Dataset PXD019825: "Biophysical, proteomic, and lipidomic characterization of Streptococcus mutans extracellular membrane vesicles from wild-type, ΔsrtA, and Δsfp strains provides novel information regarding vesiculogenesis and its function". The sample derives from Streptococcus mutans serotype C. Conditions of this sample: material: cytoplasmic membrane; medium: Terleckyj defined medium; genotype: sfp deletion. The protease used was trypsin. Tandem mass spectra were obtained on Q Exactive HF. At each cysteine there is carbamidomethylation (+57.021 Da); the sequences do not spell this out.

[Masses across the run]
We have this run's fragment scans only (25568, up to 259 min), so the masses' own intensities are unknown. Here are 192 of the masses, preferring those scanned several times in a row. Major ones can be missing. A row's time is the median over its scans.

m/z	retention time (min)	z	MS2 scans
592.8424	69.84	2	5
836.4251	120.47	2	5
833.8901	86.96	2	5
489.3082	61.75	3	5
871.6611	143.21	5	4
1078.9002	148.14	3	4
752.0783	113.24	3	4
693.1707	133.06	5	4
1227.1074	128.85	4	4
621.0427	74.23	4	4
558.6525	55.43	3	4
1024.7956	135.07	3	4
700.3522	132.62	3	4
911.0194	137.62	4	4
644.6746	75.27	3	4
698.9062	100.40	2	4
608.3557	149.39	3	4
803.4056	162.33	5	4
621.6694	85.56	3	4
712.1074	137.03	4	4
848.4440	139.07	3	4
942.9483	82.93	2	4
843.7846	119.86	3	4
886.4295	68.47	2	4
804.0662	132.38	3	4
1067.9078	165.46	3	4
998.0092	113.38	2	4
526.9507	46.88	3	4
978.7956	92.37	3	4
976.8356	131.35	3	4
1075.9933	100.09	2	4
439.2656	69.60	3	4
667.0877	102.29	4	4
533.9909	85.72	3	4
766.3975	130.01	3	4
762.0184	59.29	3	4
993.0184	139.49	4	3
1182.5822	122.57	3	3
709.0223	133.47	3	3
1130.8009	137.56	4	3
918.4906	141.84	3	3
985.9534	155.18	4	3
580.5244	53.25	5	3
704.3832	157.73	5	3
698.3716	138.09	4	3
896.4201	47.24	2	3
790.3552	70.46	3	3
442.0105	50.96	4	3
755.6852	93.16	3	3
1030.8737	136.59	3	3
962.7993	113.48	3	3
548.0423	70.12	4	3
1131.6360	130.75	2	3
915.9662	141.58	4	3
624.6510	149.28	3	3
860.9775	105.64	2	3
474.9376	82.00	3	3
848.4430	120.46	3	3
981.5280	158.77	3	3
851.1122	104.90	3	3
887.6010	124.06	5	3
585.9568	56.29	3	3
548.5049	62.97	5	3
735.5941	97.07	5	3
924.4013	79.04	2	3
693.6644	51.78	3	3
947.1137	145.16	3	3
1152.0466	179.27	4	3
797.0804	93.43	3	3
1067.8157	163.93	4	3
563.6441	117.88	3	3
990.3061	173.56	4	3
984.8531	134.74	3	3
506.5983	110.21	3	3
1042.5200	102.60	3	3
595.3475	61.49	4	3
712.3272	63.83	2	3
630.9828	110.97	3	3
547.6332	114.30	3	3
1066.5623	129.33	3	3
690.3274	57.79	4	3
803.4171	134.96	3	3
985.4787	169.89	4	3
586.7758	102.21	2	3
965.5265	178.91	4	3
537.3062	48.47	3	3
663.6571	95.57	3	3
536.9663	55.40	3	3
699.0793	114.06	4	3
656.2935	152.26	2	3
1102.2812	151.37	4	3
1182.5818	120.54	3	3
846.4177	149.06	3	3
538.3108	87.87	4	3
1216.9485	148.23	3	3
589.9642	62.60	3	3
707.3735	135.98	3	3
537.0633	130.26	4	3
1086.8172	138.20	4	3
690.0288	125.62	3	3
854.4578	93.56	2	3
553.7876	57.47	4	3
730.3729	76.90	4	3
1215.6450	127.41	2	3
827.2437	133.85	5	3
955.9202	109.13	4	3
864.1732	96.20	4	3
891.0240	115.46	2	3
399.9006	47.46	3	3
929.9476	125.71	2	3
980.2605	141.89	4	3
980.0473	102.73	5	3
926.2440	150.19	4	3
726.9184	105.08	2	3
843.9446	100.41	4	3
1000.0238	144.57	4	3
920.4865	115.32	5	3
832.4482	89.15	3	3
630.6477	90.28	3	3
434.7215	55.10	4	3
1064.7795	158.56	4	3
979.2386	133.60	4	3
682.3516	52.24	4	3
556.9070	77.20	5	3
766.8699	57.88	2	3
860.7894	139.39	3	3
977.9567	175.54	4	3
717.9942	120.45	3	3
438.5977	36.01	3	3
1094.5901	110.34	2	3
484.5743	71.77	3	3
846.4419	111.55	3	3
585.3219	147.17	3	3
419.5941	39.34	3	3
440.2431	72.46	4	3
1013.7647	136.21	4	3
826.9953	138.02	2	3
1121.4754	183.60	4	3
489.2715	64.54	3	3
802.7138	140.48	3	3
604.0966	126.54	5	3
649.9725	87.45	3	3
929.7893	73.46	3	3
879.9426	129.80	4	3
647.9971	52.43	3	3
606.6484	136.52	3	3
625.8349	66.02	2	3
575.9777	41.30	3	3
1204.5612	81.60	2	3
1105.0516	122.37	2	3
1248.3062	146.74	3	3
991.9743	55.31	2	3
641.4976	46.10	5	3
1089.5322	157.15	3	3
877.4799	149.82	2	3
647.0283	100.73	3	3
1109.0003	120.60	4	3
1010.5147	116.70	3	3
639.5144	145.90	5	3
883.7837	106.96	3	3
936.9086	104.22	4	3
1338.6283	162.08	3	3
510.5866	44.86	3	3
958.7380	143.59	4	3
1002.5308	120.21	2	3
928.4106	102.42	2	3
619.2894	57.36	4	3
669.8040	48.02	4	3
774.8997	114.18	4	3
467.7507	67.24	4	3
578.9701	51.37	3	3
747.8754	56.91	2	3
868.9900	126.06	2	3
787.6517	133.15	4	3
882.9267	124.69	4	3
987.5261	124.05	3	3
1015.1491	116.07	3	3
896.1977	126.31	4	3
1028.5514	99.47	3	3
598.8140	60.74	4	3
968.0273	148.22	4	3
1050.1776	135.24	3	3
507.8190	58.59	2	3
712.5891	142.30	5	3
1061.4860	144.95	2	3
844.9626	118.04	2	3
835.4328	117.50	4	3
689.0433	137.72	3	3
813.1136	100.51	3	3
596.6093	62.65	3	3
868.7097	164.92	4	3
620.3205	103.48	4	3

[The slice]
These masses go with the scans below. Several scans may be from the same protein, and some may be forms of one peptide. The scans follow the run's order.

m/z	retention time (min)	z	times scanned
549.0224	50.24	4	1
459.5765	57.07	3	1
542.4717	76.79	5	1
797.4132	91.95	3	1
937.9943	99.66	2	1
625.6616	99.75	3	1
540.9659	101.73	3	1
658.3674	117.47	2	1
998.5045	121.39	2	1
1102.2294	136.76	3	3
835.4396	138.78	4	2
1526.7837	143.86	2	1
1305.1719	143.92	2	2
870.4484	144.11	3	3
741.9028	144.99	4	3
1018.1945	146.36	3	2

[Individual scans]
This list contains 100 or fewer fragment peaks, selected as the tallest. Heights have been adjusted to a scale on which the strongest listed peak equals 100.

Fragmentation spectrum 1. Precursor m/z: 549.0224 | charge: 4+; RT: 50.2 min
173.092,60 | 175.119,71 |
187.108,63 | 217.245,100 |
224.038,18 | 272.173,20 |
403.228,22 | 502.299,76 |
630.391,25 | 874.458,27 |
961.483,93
Top candidate: ATDVMKETEQVSDEKVLDR (fairly confident, 90%)
Protein: DNA-directed RNA polymerase subunit alpha (rpoA, Q8DS36)
Peak identities: y1 at 175.119, y3 at 403.228, y4 at 502.299, y5 at 630.391, y7 at 874.458, y8 at 961.483, b2 at 173.092, internal VS at 187.108

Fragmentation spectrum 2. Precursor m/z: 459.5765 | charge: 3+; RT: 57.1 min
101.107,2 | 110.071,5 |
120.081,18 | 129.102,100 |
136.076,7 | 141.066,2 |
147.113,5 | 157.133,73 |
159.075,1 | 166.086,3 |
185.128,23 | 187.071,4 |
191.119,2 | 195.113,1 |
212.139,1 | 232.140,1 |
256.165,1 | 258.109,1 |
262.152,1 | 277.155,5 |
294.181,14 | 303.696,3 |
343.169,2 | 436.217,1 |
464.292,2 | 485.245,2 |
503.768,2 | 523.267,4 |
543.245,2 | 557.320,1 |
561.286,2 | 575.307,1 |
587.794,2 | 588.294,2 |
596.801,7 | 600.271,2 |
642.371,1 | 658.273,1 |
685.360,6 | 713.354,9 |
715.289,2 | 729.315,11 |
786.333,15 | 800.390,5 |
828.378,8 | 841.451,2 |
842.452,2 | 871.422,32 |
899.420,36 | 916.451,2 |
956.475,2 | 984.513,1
Top candidate: ALADAAREN[+0.9840]GLKF (fairly confident, 90%)
Protein: Large ribosomal subunit protein uL18 (rplR, Q8DS29)
Peak identities: y1 at 166.086, y2 at 294.181, y9^2 at 503.768, y10^2 at 561.286, y11^2 at 596.801, b2 at 185.128, b3 at 256.165, y2-NH3 at 277.155, y11-H2O^2 at 587.794, a2 at 157.133, internal ADA at 258.109, Imm-K at 101.107, Imm-F at 120.081, y11-H2O^2 M+1 at 588.294

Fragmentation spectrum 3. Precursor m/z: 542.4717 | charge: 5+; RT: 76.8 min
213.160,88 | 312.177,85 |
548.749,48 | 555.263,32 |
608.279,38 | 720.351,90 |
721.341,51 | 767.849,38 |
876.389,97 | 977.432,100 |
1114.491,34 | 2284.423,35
Top candidate: IVFSDKELLETAFTHTSYANEHR (fairly confident, 90%)
Protein: Ribonuclease 3 (rnc, Q8DT66)
Peak identities: y2 at 312.177, y4 at 555.263, y7 at 876.389, y8 at 977.432, y9 at 1114.491, y10^2 at 608.279, y13^2 at 767.849, b2 at 213.160, y9-H2O^2 at 548.749

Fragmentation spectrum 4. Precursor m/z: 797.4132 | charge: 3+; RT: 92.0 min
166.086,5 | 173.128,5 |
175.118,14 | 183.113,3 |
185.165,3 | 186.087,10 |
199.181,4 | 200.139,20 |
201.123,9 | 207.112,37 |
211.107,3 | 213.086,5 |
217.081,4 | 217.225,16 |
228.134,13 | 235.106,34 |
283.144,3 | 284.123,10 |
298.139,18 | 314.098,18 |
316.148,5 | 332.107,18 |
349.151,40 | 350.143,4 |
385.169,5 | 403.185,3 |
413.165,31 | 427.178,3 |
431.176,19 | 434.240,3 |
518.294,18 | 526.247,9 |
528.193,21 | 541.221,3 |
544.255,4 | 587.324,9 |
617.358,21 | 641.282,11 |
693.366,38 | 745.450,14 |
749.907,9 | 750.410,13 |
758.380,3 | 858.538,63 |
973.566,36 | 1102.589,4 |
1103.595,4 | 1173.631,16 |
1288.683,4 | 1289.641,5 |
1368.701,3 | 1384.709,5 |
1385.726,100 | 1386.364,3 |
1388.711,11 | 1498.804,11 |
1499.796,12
Top candidate: not identified

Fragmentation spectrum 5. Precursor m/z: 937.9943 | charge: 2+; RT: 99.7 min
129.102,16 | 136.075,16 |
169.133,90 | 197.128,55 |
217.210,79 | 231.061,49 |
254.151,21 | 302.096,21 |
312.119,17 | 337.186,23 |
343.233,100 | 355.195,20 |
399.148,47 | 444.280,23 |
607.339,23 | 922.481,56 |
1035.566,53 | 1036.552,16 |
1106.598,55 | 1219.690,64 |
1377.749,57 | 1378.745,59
Top candidate: DDAPVGTLAIDSIYTPVK (confident, 99%)
Protein: DNA-directed RNA polymerase subunit alpha (rpoA, Q8DS36)
Peak identities: y3 at 343.233, y4 at 444.280, y5 at 607.339, y8 at 922.481, y9 at 1035.566, y10 at 1106.598, y11 at 1219.690, y13 at 1377.749, b2 at 231.061, b3 at 302.096, b4 at 399.148, y1-H2O at 129.102, internal PV-CO at 169.133, internal PV at 197.128, internal PVGT at 355.195, Imm-Y at 136.075, y13 M+1 at 1378.745

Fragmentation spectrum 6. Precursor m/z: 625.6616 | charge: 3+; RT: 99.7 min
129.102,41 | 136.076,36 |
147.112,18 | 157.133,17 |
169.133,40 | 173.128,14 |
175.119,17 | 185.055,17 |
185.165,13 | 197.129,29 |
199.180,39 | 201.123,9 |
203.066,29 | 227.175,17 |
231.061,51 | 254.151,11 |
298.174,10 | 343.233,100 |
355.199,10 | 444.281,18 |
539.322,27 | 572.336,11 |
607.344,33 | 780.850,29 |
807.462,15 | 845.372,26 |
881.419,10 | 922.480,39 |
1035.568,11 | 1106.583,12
Same neutral mass as scan 5, in a different charge state and at about the same time. The peaks in common include that scan's b2, y3, y4, y5, y8 and y9.
Top candidate: DDAPVGTLAIDSIYTPVK (fairly confident, 90%)
Protein: DNA-directed RNA polymerase subunit alpha (rpoA, Q8DS36)
Peak identities: y1 at 147.112, y3 at 343.233, y4 at 444.281, y5 at 607.344, y7 at 807.462, y8 at 922.480, y9 at 1035.568, b2 at 231.061, y1-H2O at 129.102, a2 at 203.066, internal PV-CO at 169.133, internal SI-CO at 173.128, internal PV at 197.129, internal SI at 201.123, internal PVG at 254.151, internal TPV at 298.174, internal PVGT at 355.199, internal PVGTLA at 539.322, Imm-Y at 136.076

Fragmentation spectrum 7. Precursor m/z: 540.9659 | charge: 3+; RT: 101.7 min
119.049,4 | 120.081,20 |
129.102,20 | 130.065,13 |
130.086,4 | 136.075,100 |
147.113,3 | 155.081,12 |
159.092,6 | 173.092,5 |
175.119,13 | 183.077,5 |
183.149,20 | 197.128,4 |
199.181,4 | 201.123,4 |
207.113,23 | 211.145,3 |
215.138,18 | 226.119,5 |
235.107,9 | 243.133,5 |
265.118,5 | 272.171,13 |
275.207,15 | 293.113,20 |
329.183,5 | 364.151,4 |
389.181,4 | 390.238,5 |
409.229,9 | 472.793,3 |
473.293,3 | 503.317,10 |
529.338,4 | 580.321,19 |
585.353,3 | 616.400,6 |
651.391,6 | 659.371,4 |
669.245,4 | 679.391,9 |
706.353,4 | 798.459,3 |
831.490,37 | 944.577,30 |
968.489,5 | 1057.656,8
Top candidate: EAAYEILSQLLDKK (confident, 99%)
Protein: DUF1700 domain-containing protein (IGS65_000255, A0AAX1K2G3)
Peak identities: y1 at 147.113, y2 at 275.207, y3 at 390.238, y4 at 503.317, y5 at 616.400, y7 at 831.490, y8 at 944.577, y8^2 at 472.793, y9 at 1057.656, y9^2 at 529.338, y1-H2O at 129.102, y1-NH3 at 130.086, y10-NH3^2 at 585.353, b2-H2O at 183.077, a2 at 173.092, internal LS at 201.123, internal AY-CO at 207.113, internal EI-CO at 215.138, internal AY at 235.107, internal EI at 243.133, internal YE-CO at 265.118, internal YE at 293.113, internal LSQ at 329.183, internal AYE at 364.151, Imm-Y at 136.075, y8^2 M+1 at 473.293

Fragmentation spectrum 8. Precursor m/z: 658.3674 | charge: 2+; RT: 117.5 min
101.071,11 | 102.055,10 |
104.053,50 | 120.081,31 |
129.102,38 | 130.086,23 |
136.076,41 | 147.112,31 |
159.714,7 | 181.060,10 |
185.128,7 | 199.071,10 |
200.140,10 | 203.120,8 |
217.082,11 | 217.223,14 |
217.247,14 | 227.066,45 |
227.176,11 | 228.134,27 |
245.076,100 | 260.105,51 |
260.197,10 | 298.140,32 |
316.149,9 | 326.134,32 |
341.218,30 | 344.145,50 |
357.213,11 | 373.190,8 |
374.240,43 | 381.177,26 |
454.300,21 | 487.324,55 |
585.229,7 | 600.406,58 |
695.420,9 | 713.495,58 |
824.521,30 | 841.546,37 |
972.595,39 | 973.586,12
Top candidate: EDVMQIILNIK (confident, 99%)
Protein: DNA-directed RNA polymerase subunit alpha (rpoA, Q8DS36)
Peak identities: y1 at 147.112, y2 at 260.197, y3 at 374.240, y4 at 487.324, y5 at 600.406, y6 at 713.495, y7 at 841.546, y8 at 972.595, b2 at 245.076, b3 at 344.145, y1-H2O at 129.102, y1-NH3 at 130.086, y3-NH3 at 357.213, y7-NH3 at 824.521, b2-H2O at 227.066, b3-H2O at 326.134, b5-H2O at 585.229, a1 at 102.055, a2 at 217.082, a3 at 316.149, internal LN-CO at 200.140, internal II at 227.176, internal LN at 228.134, internal MQ at 260.105, internal ILN at 341.218, internal MQI at 373.190, internal IILN at 454.300, Imm-Q at 101.071, Imm-M at 104.053

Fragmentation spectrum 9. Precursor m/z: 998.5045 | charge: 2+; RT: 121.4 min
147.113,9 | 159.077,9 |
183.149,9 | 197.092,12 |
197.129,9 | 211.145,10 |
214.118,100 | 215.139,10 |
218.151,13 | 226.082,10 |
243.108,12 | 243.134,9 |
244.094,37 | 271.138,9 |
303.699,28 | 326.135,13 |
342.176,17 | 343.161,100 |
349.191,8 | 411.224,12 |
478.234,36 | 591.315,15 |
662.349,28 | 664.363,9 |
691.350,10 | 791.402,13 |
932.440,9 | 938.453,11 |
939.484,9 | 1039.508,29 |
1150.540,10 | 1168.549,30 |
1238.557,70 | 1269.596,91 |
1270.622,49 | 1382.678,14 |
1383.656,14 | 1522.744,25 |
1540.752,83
Top candidate: VNQIGTLTETFEAIEMAK at M+1 (fairly confident, 90%)
Protein: Enolase (eno, Q8DTS9)
Peak identities: y1 at 147.113, y2 at 218.151, y3 at 349.191, y4 at 478.234, y5 at 591.315, y6 at 662.349, y7 at 791.402, y8 at 938.453, y9 at 1039.508, y10 at 1168.549, y11 at 1269.596, y12 at 1382.678, y14 at 1540.752, b2 at 214.118, b3 at 342.176, y10-H2O at 1150.540, y14-H2O at 1522.744, b2-NH3 at 197.092, b9-NH3 at 939.484, internal GT at 159.077, internal TL-H2O at 197.129, internal TL at 215.139, internal NQ at 243.108, internal IE at 243.134

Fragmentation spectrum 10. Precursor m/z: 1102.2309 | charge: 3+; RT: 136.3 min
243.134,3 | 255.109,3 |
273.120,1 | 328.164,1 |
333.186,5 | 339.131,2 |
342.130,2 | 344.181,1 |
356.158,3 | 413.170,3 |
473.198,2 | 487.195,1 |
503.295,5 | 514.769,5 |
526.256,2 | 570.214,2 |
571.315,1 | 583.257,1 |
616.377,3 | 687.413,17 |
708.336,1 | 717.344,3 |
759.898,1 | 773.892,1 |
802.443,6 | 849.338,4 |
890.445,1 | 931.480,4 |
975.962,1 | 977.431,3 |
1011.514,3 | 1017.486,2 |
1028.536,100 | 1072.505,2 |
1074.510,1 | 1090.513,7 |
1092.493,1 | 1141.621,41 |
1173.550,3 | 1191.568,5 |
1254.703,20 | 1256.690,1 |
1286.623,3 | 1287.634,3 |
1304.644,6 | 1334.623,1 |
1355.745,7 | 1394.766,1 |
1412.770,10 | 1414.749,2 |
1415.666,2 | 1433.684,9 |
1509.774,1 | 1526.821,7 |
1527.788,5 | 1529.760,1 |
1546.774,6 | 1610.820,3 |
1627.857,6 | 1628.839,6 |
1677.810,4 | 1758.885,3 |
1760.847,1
Top candidate: VGSNDNFDKLTIEIMTNGTIIPEDALGLSAR (confident, 99%)
Protein: DNA-directed RNA polymerase subunit alpha (rpoA, Q8DS36)
Peak identities: y3 at 333.186, y5 at 503.295, y6 at 616.377, y7 at 687.413, y8 at 802.443, y9 at 931.480, y10 at 1028.536, y10^2 at 514.769, y11 at 1141.621, y11^2 at 571.315, y12 at 1254.703, y13 at 1355.745, y14 at 1412.770, y15 at 1526.821, y16 at 1627.857, y17 at 1758.885, b5 at 473.198, b8 at 849.338, b9 at 977.431, b10 at 1090.513, b11 at 1191.568, b12 at 1304.644, b13 at 1433.684, b13^2 at 717.344, b14 at 1546.774, b14^2 at 773.892, b15 at 1677.810, y10-NH3 at 1011.514, y14-H2O at 1394.766, y15-NH3 at 1509.774, y16-NH3 at 1610.820, b6-NH3 at 570.214, b10-H2O at 1072.505, b11-H2O at 1173.550, b12-H2O at 1286.623, b12-NH3 at 1287.634, b13-H2O at 1415.666, b13-H2O^2 at 708.336, b14-NH3 at 1529.760, b16-H2O at 1760.847, b19-NH3^2 at 1017.486, internal IE at 243.134, internal TNG-H2O at 255.109, internal TNG at 273.120, internal PED at 342.130, internal TIE at 344.181

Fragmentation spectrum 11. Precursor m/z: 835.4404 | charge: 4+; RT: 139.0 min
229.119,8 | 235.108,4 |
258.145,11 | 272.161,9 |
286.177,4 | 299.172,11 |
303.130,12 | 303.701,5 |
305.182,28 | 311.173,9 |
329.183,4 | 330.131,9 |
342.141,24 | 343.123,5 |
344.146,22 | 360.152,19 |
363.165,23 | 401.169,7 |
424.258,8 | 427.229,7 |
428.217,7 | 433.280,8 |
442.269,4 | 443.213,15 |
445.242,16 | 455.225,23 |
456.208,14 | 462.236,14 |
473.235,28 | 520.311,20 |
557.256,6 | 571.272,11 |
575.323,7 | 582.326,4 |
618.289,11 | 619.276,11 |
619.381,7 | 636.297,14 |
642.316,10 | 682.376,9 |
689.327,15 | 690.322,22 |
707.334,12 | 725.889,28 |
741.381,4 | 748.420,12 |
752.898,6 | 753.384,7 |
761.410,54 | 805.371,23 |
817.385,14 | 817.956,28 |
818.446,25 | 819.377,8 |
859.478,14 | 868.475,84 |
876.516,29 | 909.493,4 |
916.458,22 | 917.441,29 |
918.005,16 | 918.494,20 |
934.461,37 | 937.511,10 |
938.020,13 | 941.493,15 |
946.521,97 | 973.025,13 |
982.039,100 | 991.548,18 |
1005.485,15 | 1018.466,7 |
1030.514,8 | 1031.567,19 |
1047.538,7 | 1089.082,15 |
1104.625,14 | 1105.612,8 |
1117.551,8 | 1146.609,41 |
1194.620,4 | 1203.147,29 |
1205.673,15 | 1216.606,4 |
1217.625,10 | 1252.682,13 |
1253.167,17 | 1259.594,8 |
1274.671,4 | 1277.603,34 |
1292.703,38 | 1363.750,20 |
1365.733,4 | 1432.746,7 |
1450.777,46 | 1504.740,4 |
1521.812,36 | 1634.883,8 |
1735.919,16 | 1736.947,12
Top candidate: SNTGIYAQVIDDVAGVTLASASTLDKEVSKGTK (confident, 99%)
Protein: Large ribosomal subunit protein uL18 (rplR, Q8DS29)
Peak identities: y3 at 305.182, y4 at 433.280, y5 at 520.311, y6 at 619.381, y7 at 748.420, y8 at 876.516, y9 at 991.548, y10 at 1104.625, y11 at 1205.673, y12 at 1292.703, y13 at 1363.750, y13^2 at 682.376, y14 at 1450.777, y14^2 at 725.889, y15 at 1521.812, y15^2 at 761.410, y16 at 1634.883, y16^2 at 817.956, y17 at 1735.919, y17^2 at 868.475, y18^2 at 918.005, y19^2 at 946.521, y20^2 at 982.039, y21^2 at 1031.567, y22^2 at 1089.082, y23^2 at 1146.609, y24^2 at 1203.147, y25^2 at 1252.682, b3 at 303.130, b4 at 360.152, b5 at 473.235, b6 at 636.297, b7 at 707.334, b9 at 934.461, b10 at 1047.538, b12 at 1277.603, b15 at 1504.740, y8-NH3 at 859.478, y14-H2O at 1432.746, y15-NH3^2 at 752.898, y18-NH3^2 at 909.493, y19-H2O^2 at 937.511, y19-NH3^2 at 938.020, y20-H2O^2 at 973.025, y24-NH3^2 at 1194.620, b4-H2O at 342.141, b4-NH3 at 343.123, b5-H2O at 455.225, b5-NH3 at 456.208, b6-H2O at 618.289, b6-NH3 at 619.276, b7-H2O at 689.327, b8-H2O at 817.385, b9-H2O at 916.458, b9-NH3 at 917.441, b10-NH3 at 1030.514, b12-H2O at 1259.594, a5 at 445.242, internal ID at 229.119, internal YA at 235.108, internal KE at 258.145, internal TGI at 272.161, internal TLA at 286.177, internal AQV at 299.172, internal AGVT at 329.183, internal DDV at 330.131, internal IDD at 344.146, internal YAQ at 363.165, internal DDVA at 401.169, internal VIDD at 443.213, internal YAQV at 462.236

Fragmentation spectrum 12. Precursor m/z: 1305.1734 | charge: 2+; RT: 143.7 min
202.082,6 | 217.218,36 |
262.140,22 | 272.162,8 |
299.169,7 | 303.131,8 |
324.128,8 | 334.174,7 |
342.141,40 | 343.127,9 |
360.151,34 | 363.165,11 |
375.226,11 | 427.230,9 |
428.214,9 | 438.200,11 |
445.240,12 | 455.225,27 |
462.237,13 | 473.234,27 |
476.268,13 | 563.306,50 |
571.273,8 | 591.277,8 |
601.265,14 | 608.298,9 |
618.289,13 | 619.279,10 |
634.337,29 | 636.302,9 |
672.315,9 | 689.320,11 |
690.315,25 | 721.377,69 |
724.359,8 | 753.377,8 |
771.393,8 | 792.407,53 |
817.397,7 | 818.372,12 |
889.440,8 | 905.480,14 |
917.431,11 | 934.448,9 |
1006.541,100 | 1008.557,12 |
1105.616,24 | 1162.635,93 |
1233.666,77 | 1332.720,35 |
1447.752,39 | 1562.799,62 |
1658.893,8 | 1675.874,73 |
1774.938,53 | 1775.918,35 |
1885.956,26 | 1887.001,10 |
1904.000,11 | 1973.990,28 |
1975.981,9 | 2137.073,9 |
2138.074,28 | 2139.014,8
Against scan 11, this peptide measures about 729.40 Da lighter. The peaks in common include scan 11's b3, b4, b5, b6 and b9. Shifted by that mass: that scan's y9 to 262.140 (y2 here), y10 to 375.226 (y3 here), y11 to 476.268 (y4 here), y12 to 563.306 (y5 here), y13 to 634.337 (y6 here).
Top candidate: SNTGIYAQVIDDVAGVTLASASTLDK (confident, 99%)
Protein: Large ribosomal subunit protein uL18 (rplR, Q8DS29)
Peak identities: y2 at 262.140, y3 at 375.226, y4 at 476.268, y5 at 563.306, y6 at 634.337, y7 at 721.377, y8 at 792.407, y9 at 905.480, y10 at 1006.541, y11 at 1105.616, y12 at 1162.635, y13 at 1233.666, y14 at 1332.720, y15 at 1447.752, y16 at 1562.799, y17 at 1675.874, y18 at 1774.938, y21 at 2137.073, b2 at 202.082, b3 at 303.131, b4 at 360.151, b5 at 473.234, b6 at 636.302, b9 at 934.448, b20 at 1975.981, y19-NH3 at 1885.956, b4-H2O at 342.141, b4-NH3 at 343.127, b5-H2O at 455.225, b6-H2O at 618.289, b6-NH3 at 619.279, b7-H2O at 689.320, b7-NH3 at 690.315, b8-H2O at 817.397, b8-NH3 at 818.372, b9-NH3 at 917.431, a5 at 445.240, internal TGI at 272.162, internal AQV at 299.169, internal GIY at 334.174, internal YAQ at 363.165, internal YAQV at 462.237

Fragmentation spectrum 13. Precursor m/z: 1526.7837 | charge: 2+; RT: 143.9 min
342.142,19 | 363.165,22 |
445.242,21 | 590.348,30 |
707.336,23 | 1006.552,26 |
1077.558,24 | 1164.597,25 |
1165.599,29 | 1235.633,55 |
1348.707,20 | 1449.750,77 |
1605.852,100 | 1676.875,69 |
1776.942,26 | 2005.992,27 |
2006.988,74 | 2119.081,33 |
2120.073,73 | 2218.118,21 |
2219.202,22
Against scan 11, this peptide measures about 286.18 Da lighter. Shared peaks include that scan's b7. Shifted by that mass: that scan's y8 to 590.348 (y5 here), y13 to 1077.558 (y10 here), y14 to 1164.597 (y11 here), y15 to 1235.633 (y12 here), y16 to 1348.707 (y13 here).
Top candidate: SNTGIYAQVIDDVAGVTLASASTLDKEVSK (fairly confident, 90%)
Protein: Large ribosomal subunit protein uL18 (rplR, Q8DS29)
Peak identities: y5 at 590.348, y9 at 1006.552, y10 at 1077.558, y11 at 1164.597, y12 at 1235.633, y13 at 1348.707, y14 at 1449.750, y16 at 1605.852, y17 at 1676.875, y20 at 2005.992, y21 at 2119.081, b7 at 707.336, b4-H2O at 342.142, b23-NH3 at 2218.118, internal YAQ at 363.165, y11 M+1 at 1165.599, y21 M+1 at 2120.073

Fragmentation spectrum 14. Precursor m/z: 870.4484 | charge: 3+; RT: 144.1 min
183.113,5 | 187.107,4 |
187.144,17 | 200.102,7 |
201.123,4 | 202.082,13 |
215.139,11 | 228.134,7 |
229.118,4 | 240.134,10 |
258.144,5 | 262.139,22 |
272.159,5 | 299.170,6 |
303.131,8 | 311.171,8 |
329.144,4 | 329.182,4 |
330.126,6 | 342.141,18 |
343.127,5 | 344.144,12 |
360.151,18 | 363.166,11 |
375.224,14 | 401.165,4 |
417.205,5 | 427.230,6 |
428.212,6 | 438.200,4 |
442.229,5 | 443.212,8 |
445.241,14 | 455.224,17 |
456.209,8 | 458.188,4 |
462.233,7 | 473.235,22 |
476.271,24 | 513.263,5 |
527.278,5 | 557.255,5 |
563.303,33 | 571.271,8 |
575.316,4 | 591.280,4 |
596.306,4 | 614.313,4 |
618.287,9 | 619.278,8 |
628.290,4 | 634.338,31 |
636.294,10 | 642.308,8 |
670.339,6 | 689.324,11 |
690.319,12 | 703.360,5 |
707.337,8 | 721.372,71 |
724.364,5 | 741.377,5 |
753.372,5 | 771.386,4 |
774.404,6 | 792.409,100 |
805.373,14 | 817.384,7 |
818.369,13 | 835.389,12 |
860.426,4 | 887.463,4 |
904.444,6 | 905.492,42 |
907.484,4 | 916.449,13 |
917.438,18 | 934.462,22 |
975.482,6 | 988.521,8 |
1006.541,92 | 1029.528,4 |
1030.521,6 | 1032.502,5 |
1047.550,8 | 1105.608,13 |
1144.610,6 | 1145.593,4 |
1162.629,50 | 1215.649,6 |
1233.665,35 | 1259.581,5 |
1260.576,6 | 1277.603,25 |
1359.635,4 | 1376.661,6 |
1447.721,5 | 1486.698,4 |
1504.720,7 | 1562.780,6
The same neutral mass as scan 12, at another charge and at about the same time. Recurring here: that scan's y7, y8, y9, y10, y11, y12, y13 and y16.
Top candidate: SNTGIYAQVIDDVAGVTLASASTLDK (confident, 99%)
Protein: Large ribosomal subunit protein uL18 (rplR, Q8DS29)
Peak identities: y2 at 262.139, y3 at 375.224, y4 at 476.271, y5 at 563.303, y6 at 634.338, y7 at 721.372, y8 at 792.409, y9 at 905.492, y10 at 1006.541, y11 at 1105.608, y12 at 1162.629, y13 at 1233.665, y16 at 1562.780, b2 at 202.082, b3 at 303.131, b4 at 360.151, b5 at 473.235, b6 at 636.294, b7 at 707.337, b8 at 835.389, b9 at 934.462, b10 at 1047.550, b12 at 1277.603, b13 at 1376.661, b15 at 1504.720, y7-H2O at 703.360, y8-H2O at 774.404, y10-H2O at 988.521, y12-H2O at 1144.610, y12-NH3 at 1145.593, y13-H2O at 1215.649, b4-H2O at 342.141, b4-NH3 at 343.127, b5-H2O at 455.224, b5-NH3 at 456.209, b6-H2O at 618.287, b7-H2O at 689.324, b8-H2O at 817.384, b8-NH3 at 818.369, b9-H2O at 916.449, b9-NH3 at 917.438, b10-H2O at 1029.528, b10-NH3 at 1030.521, b12-H2O at 1259.581, b12-NH3 at 1260.576, b13-NH3 at 1359.635, a5 at 445.241, internal VT-H2O at 183.113, internal TL-CO at 187.144, internal AQ at 200.102, internal VT at 201.123, internal TL at 215.139, internal QV at 228.134, internal ID at 229.118, internal GVT-H2O at 240.134, internal GVT at 258.144, internal TGI at 272.159, internal AQV at 299.170, internal AGVT at 329.182, internal DDV at 330.126, internal IDD at 344.144, internal YAQ at 363.166, internal DDVA at 401.165, internal VIDD at 443.212, internal YAQV at 462.233

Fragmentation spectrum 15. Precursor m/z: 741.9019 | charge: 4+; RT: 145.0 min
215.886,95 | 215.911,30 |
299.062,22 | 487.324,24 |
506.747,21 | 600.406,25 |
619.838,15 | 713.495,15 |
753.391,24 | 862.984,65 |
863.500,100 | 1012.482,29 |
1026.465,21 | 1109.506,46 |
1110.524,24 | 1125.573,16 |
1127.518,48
Relative to scan 8, this peptide measures about 1648.86 Da heavier. Shared peaks include that scan's y4, y5 and y6.
Top candidate: IDGVLHEFDTIPGVREDVMQIILNIK (tentative, 60%) or something unlisted (tentative, 40%)
Protein: DNA-directed RNA polymerase subunit alpha (rpoA, Q8DS36), if the peptide is right
Peak identities: y4 at 487.324, y5 at 600.406, y6 at 713.495, y15^2 at 862.984, b10 at 1127.518, b10-H2O at 1109.506

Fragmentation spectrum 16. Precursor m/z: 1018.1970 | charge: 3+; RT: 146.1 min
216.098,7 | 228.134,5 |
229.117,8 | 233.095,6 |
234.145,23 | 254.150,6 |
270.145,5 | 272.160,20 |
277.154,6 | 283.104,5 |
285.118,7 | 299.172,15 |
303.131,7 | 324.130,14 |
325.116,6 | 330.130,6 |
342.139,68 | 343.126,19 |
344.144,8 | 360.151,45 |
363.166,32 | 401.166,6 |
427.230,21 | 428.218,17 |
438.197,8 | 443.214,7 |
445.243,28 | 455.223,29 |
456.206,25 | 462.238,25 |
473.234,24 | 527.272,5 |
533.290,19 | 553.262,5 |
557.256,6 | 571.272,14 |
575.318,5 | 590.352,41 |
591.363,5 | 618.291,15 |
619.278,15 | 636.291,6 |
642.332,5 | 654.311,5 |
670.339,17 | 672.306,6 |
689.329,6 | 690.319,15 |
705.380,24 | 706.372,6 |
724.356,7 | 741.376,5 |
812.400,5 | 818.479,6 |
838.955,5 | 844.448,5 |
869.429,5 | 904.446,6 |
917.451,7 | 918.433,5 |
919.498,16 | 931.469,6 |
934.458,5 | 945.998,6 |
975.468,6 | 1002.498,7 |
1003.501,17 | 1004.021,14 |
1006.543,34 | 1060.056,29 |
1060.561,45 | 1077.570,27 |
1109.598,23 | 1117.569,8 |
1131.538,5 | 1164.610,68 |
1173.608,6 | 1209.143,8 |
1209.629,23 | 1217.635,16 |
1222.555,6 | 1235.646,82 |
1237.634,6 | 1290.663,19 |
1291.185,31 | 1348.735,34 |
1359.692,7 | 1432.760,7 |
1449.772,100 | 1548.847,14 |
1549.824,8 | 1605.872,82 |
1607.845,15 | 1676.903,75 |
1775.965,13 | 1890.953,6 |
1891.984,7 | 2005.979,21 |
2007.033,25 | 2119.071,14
Same neutral mass as scan 13, in a different charge state, but 2 min later. Recurring here: scan 13's y10, y11, y12, y13, y14, y16, y17 and y21.
Top candidate: SNTGIYAQVIDDVAGVTLASASTLDKEVSK (confident, 99%)
Protein: Large ribosomal subunit protein uL18 (rplR, Q8DS29)
Peak identities: y2 at 234.145, y5 at 590.352, y6 at 705.380, y8 at 919.498, y9 at 1006.543, y10 at 1077.570, y11 at 1164.610, y12 at 1235.646, y13 at 1348.735, y14 at 1449.772, y15 at 1548.847, y16 at 1605.872, y17 at 1676.903, y17^2 at 838.955, y18 at 1775.965, y19^2 at 945.998, y20^2 at 1003.501, y21 at 2119.071, y21^2 at 1060.056, y22^2 at 1109.598, y23^2 at 1173.608, y24^2 at 1209.143, y25^2 at 1290.663, b3 at 303.131, b4 at 360.151, b5 at 473.234, b6 at 636.291, b9 at 934.458, y10-NH3 at 1060.561, y12-H2O at 1217.635, y14-NH3 at 1432.760, b3-H2O at 285.118, b4-H2O at 342.139, b4-NH3 at 343.126, b5-H2O at 455.223, b5-NH3 at 456.206, b6-H2O at 618.291, b6-NH3 at 619.278, b7-H2O at 689.329, b7-NH3 at 690.319, b9-NH3 at 917.451, a5 at 445.243, internal NT at 216.098, internal QV at 228.134, internal ID at 229.117, internal TGI-H2O at 254.150, internal TGI at 272.160, internal IY at 277.154, internal AQV at 299.172, internal DDV at 330.130, internal IDD at 344.144, internal YAQ at 363.166, internal DDVA at 401.166, internal VIDD at 443.214

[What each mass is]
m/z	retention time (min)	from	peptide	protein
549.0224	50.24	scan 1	ATDVMKETEQVSDEKVLDR	rpoA
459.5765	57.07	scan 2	ALADAAREN[+0.9840]GLKF	rplR
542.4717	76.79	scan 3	IVFSDKELLETAFTHTSYANEHR	rnc
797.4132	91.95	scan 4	unlabelled	-
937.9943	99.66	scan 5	DDAPVGTLAIDSIYTPVK	rpoA
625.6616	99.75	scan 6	DDAPVGTLAIDSIYTPVK	rpoA
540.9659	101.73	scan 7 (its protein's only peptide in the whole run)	EAAYEILSQLLDKK	DUF1700 domain-containing protein (A0AAX1K2G3) (rests on one peptide)
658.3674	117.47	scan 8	EDVMQIILNIK	rpoA
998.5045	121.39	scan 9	VNQIGTLTETFEAIEMAK at M+1	eno
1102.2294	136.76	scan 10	VGSNDNFDKLTIEIMTNGTIIPEDALGLSAR	rpoA
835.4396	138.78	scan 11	SNTGIYAQVIDDVAGVTLASASTLDKEVSKGTK	rplR
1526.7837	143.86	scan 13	SNTGIYAQVIDDVAGVTLASASTLDKEVSK	rplR
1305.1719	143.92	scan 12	SNTGIYAQVIDDVAGVTLASASTLDK	rplR
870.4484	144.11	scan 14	SNTGIYAQVIDDVAGVTLASASTLDK	rplR
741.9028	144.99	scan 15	IDGVLHEFDTIPGVREDVMQIILNIK (uncertain)	rpoA, if the peptide is right
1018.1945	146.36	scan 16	SNTGIYAQVIDDVAGVTLASASTLDKEVSK	rplR

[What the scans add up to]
- Scans 1, 5, 6, 8 and 10: 4 peptides of DNA-directed RNA polymerase subunit alpha (rpoA, Q8DS36). These scans cover residues 71-81, 155-172, 183-213 and 231-249 of its 312 residues. Scan 15 may belong here too.
- Scans 2, 11, 12, 13, 14 and 16: 4 peptides of Large ribosomal subunit protein uL18 (rplR, Q8DS29). These scans cover residues 36-68 and 106-118 of its 118 residues.